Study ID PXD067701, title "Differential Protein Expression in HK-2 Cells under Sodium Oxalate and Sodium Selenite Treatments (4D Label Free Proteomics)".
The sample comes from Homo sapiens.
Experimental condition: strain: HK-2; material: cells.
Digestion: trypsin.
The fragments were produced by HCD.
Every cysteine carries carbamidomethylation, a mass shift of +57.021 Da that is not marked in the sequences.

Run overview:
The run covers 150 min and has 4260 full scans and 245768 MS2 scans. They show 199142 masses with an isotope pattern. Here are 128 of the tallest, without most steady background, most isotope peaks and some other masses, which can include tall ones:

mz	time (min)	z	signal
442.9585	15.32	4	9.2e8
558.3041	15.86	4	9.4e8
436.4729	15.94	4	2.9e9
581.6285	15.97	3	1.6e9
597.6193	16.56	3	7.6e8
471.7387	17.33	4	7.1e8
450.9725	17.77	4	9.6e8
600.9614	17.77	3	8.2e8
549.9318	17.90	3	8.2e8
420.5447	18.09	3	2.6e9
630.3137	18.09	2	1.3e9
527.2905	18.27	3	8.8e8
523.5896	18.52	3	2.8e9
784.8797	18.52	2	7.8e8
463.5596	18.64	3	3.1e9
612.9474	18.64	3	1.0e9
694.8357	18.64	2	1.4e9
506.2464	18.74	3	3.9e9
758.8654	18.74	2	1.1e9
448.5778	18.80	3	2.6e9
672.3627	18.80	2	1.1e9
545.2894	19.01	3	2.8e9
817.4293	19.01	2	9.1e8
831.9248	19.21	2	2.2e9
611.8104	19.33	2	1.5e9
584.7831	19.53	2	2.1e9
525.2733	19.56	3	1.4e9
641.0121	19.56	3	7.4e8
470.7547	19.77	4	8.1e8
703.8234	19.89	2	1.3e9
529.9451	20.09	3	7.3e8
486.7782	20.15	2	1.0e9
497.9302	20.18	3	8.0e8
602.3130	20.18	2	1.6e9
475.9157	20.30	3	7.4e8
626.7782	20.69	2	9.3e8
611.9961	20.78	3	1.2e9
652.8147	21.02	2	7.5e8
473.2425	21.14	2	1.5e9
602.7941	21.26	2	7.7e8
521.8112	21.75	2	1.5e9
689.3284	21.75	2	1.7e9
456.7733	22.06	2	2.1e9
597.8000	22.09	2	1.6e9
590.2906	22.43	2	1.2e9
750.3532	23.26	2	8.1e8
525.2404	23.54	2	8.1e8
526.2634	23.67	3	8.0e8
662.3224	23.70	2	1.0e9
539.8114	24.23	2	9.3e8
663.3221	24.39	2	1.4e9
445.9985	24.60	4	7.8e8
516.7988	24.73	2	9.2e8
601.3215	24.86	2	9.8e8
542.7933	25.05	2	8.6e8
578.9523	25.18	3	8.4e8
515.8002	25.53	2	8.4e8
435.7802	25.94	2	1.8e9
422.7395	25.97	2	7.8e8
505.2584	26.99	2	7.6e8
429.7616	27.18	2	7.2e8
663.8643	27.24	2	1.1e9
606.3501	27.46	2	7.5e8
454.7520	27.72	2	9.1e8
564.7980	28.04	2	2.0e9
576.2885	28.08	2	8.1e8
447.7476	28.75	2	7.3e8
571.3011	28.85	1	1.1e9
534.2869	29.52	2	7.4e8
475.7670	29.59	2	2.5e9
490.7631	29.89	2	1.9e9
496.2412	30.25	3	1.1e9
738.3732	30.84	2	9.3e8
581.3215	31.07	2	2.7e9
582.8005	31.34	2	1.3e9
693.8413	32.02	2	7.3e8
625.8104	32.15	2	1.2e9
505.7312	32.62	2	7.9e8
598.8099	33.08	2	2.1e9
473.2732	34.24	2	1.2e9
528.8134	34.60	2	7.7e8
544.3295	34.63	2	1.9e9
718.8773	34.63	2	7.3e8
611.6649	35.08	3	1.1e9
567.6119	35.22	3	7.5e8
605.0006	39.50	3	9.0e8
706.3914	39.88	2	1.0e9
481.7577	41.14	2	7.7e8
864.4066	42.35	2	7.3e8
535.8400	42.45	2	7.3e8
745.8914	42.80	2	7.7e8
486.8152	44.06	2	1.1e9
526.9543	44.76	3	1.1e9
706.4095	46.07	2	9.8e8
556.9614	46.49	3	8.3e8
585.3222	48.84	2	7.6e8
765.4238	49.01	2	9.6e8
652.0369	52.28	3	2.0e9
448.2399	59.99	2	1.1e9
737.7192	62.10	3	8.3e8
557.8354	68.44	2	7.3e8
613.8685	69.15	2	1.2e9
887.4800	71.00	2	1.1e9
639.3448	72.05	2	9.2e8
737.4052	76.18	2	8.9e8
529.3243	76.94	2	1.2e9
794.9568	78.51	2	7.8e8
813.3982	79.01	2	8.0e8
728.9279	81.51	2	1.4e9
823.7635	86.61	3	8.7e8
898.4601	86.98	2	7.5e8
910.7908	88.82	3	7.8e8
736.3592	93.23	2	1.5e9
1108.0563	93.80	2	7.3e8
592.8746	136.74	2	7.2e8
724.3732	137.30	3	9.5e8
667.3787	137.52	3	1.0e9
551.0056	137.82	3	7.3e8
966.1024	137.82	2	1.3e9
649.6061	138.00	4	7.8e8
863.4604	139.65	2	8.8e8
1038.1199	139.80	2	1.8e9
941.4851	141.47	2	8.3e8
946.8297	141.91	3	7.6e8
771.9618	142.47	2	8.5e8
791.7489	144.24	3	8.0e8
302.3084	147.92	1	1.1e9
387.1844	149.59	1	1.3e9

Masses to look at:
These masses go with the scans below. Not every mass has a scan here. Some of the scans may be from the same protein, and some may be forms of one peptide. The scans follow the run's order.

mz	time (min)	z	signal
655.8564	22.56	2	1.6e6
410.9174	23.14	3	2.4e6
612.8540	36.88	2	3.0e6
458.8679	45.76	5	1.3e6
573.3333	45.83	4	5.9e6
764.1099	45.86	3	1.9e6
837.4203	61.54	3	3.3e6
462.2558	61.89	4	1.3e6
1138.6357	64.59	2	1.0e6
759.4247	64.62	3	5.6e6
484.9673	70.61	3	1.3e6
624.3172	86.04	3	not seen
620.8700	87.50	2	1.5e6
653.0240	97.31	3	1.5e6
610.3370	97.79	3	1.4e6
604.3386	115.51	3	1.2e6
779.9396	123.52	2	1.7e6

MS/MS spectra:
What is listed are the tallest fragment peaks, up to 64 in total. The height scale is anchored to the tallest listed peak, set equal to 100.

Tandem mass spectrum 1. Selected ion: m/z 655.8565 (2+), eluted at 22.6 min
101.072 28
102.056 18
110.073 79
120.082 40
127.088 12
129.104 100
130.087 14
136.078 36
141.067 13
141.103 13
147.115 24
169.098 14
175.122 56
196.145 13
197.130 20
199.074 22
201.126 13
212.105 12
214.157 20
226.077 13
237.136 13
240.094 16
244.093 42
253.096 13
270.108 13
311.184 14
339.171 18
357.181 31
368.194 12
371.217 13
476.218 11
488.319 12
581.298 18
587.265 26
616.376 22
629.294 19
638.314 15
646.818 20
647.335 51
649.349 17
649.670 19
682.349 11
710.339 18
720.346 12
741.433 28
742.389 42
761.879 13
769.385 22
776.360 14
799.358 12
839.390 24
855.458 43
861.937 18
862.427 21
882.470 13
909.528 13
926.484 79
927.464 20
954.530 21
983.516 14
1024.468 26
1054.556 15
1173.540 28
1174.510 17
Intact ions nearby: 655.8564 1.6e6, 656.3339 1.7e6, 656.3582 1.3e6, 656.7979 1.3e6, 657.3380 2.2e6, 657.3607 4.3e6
Interpreted peaks:
- y1, 147.115
- y5, 629.294
- y7, 855.458
- y8, 954.530
- b2, 244.093
- b3, 357.181
- y1-H2O, 129.104
- y1-NH3, 130.087
- b3-H2O, 339.171
- a1, 102.056
- p-NH3^2, 647.335
- immonium Q, 101.072
- immonium H, 110.073
Call: ENLVIICGHQK
ID confidence: very high, 98%

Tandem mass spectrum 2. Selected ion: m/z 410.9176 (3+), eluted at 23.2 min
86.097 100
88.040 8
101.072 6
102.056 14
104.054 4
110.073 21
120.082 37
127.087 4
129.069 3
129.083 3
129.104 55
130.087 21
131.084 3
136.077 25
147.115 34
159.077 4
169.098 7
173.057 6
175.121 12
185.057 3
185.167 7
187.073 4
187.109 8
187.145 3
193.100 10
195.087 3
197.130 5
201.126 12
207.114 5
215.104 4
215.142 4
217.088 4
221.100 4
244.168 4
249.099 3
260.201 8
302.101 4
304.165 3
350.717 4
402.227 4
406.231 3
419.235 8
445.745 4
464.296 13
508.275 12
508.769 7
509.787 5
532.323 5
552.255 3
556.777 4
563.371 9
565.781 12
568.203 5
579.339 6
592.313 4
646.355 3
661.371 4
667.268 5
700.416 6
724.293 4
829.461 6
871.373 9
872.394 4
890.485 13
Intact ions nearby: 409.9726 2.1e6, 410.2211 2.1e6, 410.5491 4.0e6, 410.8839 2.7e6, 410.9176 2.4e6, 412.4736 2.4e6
Interpreted peaks:
- y1, 147.115
- y4, 419.235
- y5, 532.323
- y6, 646.355
- y8, 890.485
- y8^2, 445.745
- y9^2, 509.787
- y1-H2O, 129.104
- y1-NH3, 130.087
- y2-NH3, 187.109
- a2, 185.167
- immonium L/I, 86.097
- immonium Q, 101.072
- immonium F, 120.082
Call: IVKPFNLSQGK
ID confidence: moderate, 75%
Lower-ranked matches: something else [very low, 25%]

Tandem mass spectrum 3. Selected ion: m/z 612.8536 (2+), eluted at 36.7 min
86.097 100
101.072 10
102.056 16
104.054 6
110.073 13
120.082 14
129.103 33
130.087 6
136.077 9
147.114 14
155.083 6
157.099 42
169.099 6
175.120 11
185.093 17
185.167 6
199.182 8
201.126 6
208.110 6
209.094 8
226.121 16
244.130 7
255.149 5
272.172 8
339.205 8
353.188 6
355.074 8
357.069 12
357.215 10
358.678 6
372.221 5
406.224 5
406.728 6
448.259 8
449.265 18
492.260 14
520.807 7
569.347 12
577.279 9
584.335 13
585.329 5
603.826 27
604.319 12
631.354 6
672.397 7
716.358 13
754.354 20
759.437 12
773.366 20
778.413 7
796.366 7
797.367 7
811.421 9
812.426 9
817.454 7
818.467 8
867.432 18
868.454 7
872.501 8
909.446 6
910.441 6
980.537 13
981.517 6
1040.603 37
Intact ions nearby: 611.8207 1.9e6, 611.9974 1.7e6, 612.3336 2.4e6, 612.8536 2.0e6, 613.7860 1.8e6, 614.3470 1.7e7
Interpreted peaks:
- y1, 147.114
- y6, 672.397
- y7, 759.437
- y8, 872.501
- y10, 1040.603
- y10^2, 520.807
- b2, 185.093
- b4, 353.188
- y1-H2O, 129.103
- y1-NH3, 130.087
- b5-H2O, 448.259
- a2, 157.099
- immonium L/I, 86.097
- immonium E, 102.056
Call: SPPAISPLVSEK
ID confidence: moderate, 80%
Lower-ranked matches: something else [very low, 20%]

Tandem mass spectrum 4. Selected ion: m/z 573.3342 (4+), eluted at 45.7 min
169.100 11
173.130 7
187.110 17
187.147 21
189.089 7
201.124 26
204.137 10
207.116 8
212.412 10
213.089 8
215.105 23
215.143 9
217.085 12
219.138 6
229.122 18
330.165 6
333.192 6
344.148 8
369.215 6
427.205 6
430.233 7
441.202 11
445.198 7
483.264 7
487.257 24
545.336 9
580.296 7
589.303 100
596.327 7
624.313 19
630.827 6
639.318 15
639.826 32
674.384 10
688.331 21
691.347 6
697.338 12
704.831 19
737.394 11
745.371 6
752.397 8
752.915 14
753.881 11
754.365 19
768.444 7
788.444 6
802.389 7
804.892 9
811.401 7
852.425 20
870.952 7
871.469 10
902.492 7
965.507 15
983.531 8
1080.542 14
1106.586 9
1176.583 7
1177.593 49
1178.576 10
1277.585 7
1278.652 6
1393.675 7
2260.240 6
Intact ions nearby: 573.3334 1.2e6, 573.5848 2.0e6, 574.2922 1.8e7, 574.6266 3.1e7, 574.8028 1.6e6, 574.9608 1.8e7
Interpreted peaks:
- y4, 545.336
- y5, 674.384
- y7, 902.492
- y9, 1106.586
- y15^2, 870.952
Call: KPPVKPPTEPIGFDLEIEKR
ID confidence: high, 90%

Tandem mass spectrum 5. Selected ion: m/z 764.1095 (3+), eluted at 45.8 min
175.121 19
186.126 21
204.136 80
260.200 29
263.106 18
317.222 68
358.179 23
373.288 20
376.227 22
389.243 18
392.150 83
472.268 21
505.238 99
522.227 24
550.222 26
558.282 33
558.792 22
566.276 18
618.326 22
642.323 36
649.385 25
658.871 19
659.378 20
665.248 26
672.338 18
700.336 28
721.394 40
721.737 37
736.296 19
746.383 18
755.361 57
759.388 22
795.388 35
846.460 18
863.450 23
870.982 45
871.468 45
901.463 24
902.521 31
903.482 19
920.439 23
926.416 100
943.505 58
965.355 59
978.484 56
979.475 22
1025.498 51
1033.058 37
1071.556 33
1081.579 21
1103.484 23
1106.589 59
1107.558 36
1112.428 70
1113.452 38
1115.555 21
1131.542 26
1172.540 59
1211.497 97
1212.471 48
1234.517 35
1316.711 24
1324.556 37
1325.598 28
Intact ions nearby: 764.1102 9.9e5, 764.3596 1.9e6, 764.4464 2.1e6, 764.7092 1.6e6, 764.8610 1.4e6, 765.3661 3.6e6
Interpreted peaks:
- y1, 175.121
- y9, 1106.589
- y11, 1316.711
- y11^2, 658.871
- y18^2, 1033.058
- y19^2, 1081.579
- y19^3, 721.394
- y11^2 13C, 659.378
Call: KPPVKPPTEPIGFDLEIEKR
ID confidence: high, 90%

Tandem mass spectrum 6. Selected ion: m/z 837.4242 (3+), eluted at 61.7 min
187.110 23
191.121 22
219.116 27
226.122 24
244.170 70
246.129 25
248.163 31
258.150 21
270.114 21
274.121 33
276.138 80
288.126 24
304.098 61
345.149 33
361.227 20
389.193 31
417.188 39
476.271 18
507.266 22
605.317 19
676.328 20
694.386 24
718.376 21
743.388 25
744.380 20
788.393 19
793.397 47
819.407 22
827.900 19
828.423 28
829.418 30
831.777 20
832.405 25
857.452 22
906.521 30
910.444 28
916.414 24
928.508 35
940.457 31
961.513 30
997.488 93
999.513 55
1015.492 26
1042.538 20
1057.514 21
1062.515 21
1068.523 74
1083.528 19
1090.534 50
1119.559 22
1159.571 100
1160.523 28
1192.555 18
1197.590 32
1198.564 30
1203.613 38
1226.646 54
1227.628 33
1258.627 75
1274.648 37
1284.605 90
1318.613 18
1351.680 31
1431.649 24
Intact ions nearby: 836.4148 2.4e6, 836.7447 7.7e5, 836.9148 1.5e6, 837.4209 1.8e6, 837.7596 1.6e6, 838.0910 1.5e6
Interpreted peaks:
- y2, 248.163
- y4, 476.271
- y13, 1351.680
- y13^2, 676.328
- y20^2, 1083.528
- b2, 274.121
- b3, 345.149
- b10, 1159.571
- y16-H2O^2, 832.405
Call: SWASLFHDSKPSSSSPVAYVETK
ID confidence: low, 60%
Lower-ranked matches: something else [low, 40%]

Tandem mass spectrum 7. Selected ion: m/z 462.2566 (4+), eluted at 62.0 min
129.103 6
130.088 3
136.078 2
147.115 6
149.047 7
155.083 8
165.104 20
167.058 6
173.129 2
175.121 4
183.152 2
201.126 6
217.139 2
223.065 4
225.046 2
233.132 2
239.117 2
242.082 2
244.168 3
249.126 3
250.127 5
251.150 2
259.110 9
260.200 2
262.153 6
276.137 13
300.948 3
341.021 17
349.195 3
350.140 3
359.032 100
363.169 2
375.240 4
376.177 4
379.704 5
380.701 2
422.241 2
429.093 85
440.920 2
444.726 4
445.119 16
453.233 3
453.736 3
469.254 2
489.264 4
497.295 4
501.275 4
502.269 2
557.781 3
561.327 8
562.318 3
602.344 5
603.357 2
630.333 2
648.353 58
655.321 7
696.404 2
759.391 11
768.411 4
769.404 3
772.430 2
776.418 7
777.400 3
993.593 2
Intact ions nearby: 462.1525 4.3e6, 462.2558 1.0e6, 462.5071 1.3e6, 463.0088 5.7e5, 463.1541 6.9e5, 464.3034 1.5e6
Interpreted peaks:
- y1, 147.115
- y2, 260.200
- y6, 696.404
- b2, 239.117
- b3, 376.177
- b4, 489.264
- b5, 602.344
- b7^2, 422.241
- b8^2, 502.269
- y1-H2O, 129.103
- y1-NH3, 130.088
- y9-NH3^2, 557.781
Call: THHLLIQCFADHILK
ID confidence: high, 90%

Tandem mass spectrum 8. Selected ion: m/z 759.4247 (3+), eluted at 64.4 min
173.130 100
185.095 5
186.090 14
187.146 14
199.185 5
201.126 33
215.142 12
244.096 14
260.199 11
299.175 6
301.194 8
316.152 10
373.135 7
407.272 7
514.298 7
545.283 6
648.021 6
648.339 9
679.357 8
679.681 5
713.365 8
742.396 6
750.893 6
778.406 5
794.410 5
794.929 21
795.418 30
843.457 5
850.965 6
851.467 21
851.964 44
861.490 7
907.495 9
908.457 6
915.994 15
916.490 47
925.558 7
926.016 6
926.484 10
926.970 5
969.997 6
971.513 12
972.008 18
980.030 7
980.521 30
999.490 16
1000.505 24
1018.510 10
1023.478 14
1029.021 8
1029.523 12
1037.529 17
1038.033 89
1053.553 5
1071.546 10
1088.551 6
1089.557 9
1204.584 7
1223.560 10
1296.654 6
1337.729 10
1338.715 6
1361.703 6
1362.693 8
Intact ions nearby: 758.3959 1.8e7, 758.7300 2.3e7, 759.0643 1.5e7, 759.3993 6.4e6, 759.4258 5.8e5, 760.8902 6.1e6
Interpreted peaks:
- y8, 999.490
- y11, 1337.729
- y15^2, 861.490
- b2, 186.090
- b3, 299.175
Call: ANLQQAIVTPLKPVDNTYYK
ID confidence: high, 90%

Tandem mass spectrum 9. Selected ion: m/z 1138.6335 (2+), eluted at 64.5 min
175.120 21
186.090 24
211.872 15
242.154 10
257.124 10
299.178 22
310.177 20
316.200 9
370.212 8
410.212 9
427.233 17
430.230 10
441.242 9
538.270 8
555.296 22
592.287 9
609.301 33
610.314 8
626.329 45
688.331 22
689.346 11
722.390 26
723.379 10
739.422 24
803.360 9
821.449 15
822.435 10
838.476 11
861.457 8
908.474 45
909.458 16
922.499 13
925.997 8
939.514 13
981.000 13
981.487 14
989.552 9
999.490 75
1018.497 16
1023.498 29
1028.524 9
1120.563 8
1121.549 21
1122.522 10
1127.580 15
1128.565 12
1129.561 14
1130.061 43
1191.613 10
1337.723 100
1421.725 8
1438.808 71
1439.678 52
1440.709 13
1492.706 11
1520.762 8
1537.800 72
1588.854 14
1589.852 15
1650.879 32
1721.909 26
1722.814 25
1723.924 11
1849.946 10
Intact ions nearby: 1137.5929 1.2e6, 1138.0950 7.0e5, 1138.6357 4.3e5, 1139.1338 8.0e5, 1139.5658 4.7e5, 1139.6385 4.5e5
Same neutral mass as scan 8, at another charge and at about the same time. The peaks in common include scan 8's b2, b3, y8 and y11.
Interpreted peaks:
- y2, 310.177
- y5, 688.331
- y6, 803.360
- y8, 999.490
- y9, 1127.580
- y11, 1337.723
- y13, 1537.800
- y14, 1650.879
- y17^2, 989.552
- b2, 186.090
- b3, 299.178
- b4, 427.233
- b5, 555.296
- b6, 626.329
- b7, 739.422
- b8, 838.476
- b9, 939.514
- y8-H2O, 981.487
- y12-NH3, 1421.725
- b4-NH3, 410.212
- b5-NH3, 538.270
- b6-NH3, 609.301
- b7-NH3, 722.390
- b8-NH3, 821.449
- b9-NH3, 922.499
- internal LQ, 242.154
- internal QQ, 257.124
- internal LQQ, 370.212
Call: ANLQQAIVTPLKPVDNTYYK
ID confidence: very high, 99%

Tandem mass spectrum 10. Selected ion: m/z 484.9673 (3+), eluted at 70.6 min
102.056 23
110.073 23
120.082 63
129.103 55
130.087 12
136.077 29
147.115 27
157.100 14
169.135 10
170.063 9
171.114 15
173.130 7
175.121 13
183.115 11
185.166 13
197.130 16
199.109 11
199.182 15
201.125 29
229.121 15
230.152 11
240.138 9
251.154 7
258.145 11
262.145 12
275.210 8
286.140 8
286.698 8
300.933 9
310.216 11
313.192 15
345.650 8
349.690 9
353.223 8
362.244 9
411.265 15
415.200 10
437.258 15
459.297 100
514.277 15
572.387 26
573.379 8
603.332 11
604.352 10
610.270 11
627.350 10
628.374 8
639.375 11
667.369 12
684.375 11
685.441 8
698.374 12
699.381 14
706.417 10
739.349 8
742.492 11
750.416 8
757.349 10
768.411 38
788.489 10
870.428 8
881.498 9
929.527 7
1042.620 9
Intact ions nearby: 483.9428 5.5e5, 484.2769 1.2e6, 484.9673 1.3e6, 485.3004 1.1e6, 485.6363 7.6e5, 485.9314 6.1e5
Interpreted peaks:
- y1, 147.115
- y2, 275.210
- y3, 362.244
- y4, 459.297
- y4^2, 230.152
- y5, 572.387
- y5^2, 286.698
- y8, 929.527
- y9, 1042.620
- b2, 199.109
- b4, 411.265
- b6, 639.375
- b7, 768.411
- b8, 881.498
- y1-H2O, 129.103
- y1-NH3, 130.087
- b7-H2O, 750.416
- a2, 171.114
- internal PVI, 310.216
- internal PSK, 313.192
- internal PVIIDE, 667.369
- immonium E, 102.056
Call: TPVIIDEILPSKK
ID confidence: very high, 99%

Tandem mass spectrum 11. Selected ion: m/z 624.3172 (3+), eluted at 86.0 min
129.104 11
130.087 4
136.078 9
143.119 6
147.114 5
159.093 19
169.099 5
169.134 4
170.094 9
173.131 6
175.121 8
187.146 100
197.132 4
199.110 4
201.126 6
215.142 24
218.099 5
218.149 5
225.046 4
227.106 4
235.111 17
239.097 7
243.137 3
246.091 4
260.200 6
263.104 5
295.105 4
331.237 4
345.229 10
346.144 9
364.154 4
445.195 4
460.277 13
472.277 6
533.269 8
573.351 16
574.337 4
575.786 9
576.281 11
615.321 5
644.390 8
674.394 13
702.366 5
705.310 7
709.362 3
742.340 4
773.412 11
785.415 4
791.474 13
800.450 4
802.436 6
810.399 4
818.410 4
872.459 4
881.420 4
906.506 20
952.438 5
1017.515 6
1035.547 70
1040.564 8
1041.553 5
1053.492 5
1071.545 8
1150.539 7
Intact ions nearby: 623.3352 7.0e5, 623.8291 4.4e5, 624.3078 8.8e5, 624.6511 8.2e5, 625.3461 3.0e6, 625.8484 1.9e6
Interpreted peaks:
- y1, 175.121
- y6, 800.450
- y9, 1071.545
- b2, 246.091
- a2, 218.099
Call: NMGGPETLGDVHDFLLR
ID confidence: very low, 30%
Lower-ranked matches: something else [moderate, 70%]

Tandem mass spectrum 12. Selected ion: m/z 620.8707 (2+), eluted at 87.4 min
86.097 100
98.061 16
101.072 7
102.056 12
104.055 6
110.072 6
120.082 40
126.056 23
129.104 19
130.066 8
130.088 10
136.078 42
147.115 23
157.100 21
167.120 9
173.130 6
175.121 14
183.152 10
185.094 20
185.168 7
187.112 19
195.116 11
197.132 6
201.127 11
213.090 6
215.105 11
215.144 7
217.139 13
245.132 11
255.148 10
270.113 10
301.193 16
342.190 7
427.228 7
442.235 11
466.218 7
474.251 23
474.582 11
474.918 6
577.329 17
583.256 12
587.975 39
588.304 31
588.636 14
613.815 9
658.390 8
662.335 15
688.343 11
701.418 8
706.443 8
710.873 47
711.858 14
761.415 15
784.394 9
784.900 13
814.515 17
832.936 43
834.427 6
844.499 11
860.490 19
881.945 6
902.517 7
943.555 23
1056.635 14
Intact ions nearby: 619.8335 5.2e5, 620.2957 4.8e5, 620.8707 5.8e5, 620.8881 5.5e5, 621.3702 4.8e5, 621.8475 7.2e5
Interpreted peaks:
- y1, 147.115
- y6, 701.418
- y7, 814.515
- y8, 943.555
- y9, 1056.635
- b2, 185.094
- b4, 427.228
- y1-H2O, 129.104
- y1-NH3, 130.088
- a2, 157.100
- internal LDNV, 442.235
- immonium L/I, 86.097
- immonium E, 102.056
Call: SPLELDNVLLK
ID confidence: high, 85%
Lower-ranked matches: something else [very low, 15%]

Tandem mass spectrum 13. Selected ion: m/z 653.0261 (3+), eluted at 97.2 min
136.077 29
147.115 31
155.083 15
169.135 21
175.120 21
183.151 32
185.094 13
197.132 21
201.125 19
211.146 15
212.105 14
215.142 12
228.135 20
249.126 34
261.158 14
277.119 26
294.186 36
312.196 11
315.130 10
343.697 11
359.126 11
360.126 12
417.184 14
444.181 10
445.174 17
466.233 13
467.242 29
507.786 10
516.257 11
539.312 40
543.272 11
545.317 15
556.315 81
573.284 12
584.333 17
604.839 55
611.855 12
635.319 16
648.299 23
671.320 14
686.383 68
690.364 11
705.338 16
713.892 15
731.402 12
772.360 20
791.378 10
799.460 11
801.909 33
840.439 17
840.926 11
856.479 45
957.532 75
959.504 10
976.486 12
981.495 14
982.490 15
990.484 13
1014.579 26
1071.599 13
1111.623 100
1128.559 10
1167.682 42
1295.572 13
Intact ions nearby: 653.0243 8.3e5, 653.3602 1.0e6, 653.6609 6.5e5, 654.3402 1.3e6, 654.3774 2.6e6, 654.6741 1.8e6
Interpreted peaks:
- y1, 175.120
- y5, 539.312
- y6, 686.383
- y6^2, 343.697
- y7, 799.460
- y8, 856.479
- y9, 957.532
- y11, 1167.682
- y11^2, 584.333
- b3, 315.130
- y13-NH3^2, 690.364
- b4-H2O, 444.181
- b4-NH3, 445.174
- b6-H2O, 671.320
- b7-H2O, 772.360
- b9-H2O, 982.490
- internal TPI-H2O, 294.186
- internal TPI, 312.196
Call: QADFVQTPITGIFGGHIR
ID confidence: high, 90%

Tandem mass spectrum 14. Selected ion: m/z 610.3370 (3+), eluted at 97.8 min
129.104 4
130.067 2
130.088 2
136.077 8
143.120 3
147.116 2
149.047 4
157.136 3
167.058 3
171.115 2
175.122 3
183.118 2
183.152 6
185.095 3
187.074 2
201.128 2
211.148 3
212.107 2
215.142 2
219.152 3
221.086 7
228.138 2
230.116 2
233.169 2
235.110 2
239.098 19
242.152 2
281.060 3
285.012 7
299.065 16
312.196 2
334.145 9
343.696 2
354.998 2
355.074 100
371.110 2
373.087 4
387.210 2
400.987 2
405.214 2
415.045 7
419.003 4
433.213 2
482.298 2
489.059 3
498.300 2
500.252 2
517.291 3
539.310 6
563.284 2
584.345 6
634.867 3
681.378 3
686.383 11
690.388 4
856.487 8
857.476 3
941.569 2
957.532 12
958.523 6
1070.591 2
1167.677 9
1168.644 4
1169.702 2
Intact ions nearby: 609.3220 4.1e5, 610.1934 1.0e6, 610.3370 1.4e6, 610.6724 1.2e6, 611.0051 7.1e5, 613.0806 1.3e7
Relative to scan 13, this peptide measures about 128.07 Da lighter. The peaks in common include scan 13's y1, y5, y6, y6^2, y8, y9, y11 and y11^2.
Interpreted peaks:
- y1, 175.122
- y4, 482.298
- y5, 539.310
- y6, 686.383
- y6^2, 343.696
- y8, 856.487
- y9, 957.532
- y11, 1167.677
- y11^2, 584.345
- y12^2, 634.867
- b2, 187.074
- b3, 334.145
- b4, 433.213
- y13-NH3^2, 690.388
- internal TPI, 312.196
Call: ADFVQTPITGIFGGHIR
ID confidence: very high, 99%

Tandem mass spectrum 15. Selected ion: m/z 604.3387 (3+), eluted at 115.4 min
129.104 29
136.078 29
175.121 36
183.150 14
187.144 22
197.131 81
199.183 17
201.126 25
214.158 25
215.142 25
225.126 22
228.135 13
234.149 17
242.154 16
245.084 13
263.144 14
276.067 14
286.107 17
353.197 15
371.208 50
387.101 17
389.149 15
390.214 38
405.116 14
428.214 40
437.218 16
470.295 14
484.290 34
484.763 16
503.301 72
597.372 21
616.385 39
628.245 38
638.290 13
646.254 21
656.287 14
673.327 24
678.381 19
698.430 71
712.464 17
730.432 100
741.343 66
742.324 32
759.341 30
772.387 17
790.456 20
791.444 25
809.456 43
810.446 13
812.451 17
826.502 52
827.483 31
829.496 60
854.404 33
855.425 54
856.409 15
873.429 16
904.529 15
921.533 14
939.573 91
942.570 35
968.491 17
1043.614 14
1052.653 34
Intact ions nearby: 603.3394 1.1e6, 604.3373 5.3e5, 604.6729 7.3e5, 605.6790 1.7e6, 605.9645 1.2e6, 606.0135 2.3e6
Interpreted peaks:
- y2, 234.149
- y3, 371.208
- y4, 484.290
- y5, 597.372
- y6, 698.430
- y7, 826.502
- y8, 939.573
- y8^2, 470.295
- y9, 1052.653
- b2, 242.154
- b5, 646.254
- b6, 759.341
- y1-H2O, 129.104
- y3-H2O, 353.197
- y7-NH3, 809.456
- b2-NH3, 225.126
- b5-H2O, 628.245
- b6-H2O, 741.343
- b6-NH3, 742.324
- b7-H2O, 854.404
- b8-NH3, 968.491
- a2, 214.158
- internal DCL, 389.149
Call: QLEDCLILQTLLHSK
ID confidence: very high, 99%

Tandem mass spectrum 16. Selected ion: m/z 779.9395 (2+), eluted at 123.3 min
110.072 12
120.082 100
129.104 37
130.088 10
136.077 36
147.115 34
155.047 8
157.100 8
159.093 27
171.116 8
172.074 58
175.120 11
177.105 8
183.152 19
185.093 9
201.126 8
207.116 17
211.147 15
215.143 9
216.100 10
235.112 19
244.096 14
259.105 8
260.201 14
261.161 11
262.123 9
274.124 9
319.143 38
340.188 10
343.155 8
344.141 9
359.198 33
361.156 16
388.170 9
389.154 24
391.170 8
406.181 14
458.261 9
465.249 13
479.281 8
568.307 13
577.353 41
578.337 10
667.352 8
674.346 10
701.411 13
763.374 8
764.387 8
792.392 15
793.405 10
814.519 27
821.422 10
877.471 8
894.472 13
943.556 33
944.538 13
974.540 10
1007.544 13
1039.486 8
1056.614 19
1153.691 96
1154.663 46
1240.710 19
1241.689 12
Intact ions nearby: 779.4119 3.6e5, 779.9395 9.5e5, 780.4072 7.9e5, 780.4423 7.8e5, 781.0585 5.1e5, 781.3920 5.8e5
Against scan 12, the neutral mass is about 318.14 Da heavier. Recurring here: that scan's y1, y6, y7 and y8.
Interpreted peaks:
- y1, 147.115
- y2, 260.201
- y6, 701.411
- y7, 814.519
- y8, 943.556
- y10, 1153.691
- y10^2, 577.353
- y11, 1240.710
- b2, 172.074
- b3, 319.143
- b4, 406.181
- y1-H2O, 129.104
- y1-NH3, 130.088
- b2-NH3, 155.047
- b4-H2O, 388.170
- b4-NH3, 389.154
- internal SP-CO, 157.100
- internal PL-CO, 183.152
- internal SP, 185.093
- internal FS-CO, 207.116
- internal PL, 211.147
- internal FS, 235.112
- internal NF, 262.123
- internal PLE, 340.188
- internal PLELD, 568.307
- immonium F, 120.082
Call: GNFSPLELDNVLLK
ID confidence: very high, 99%

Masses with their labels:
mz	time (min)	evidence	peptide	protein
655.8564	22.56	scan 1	ENLVIICGHQK	ARHGAP29
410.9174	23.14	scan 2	IVKPFNLSQGK (uncertain)	TPX2, if the peptide is right
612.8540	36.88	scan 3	SPPAISPLVSEK (uncertain)	USP10, if the peptide is right
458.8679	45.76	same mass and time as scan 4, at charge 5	KPPVKPPTEPIGFDLEIEKR	TPX2
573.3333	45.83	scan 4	KPPVKPPTEPIGFDLEIEKR	TPX2
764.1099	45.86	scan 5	KPPVKPPTEPIGFDLEIEKR	TPX2
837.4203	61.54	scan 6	SWASLFHDSKPSSSSPVAYVETK (uncertain)	USP10, if the peptide is right
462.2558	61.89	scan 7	THHLLIQCFADHILK	FECH
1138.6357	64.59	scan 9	ANLQQAIVTPLKPVDNTYYK	TPX2
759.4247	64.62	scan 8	ANLQQAIVTPLKPVDNTYYK	TPX2
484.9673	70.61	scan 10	TPVIIDEILPSKK	TPX2
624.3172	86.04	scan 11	NMGGPETLGDVHDFLLR (only a guess)	FECH, if the peptide is right
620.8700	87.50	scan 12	SPLELDNVLLK	ARHGAP29
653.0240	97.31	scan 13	QADFVQTPITGIFGGHIR	USP10
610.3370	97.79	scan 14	ADFVQTPITGIFGGHIR	USP10
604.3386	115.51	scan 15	QLEDCLILQTLLHSK	RAB3GAP2
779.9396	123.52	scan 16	GNFSPLELDNVLLK	ARHGAP29

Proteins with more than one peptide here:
- Scans 1, 12 and 16: 3 peptides of Rho GTPase-activating protein 29 (ARHGAP29, Q52LW3). These scans cover residues 187-200 and 651-661 of its 1261 residues.
- Scans 4, 5, 8, 9 and 10: 3 peptides of Targeting protein for Xklp2 (TPX2, Q9ULW0). These scans cover residues 64-83, 147-159 and 421-440 of its 747 residues. Scan 2 may belong here too.
- Scans 13 and 14: 2 peptides of Ubiquitin carboxyl-terminal hydrolase 10 (USP10, Q14694). These scans cover residues 594-611 of its 798 residues. Scans 3 and 6 may belong here too.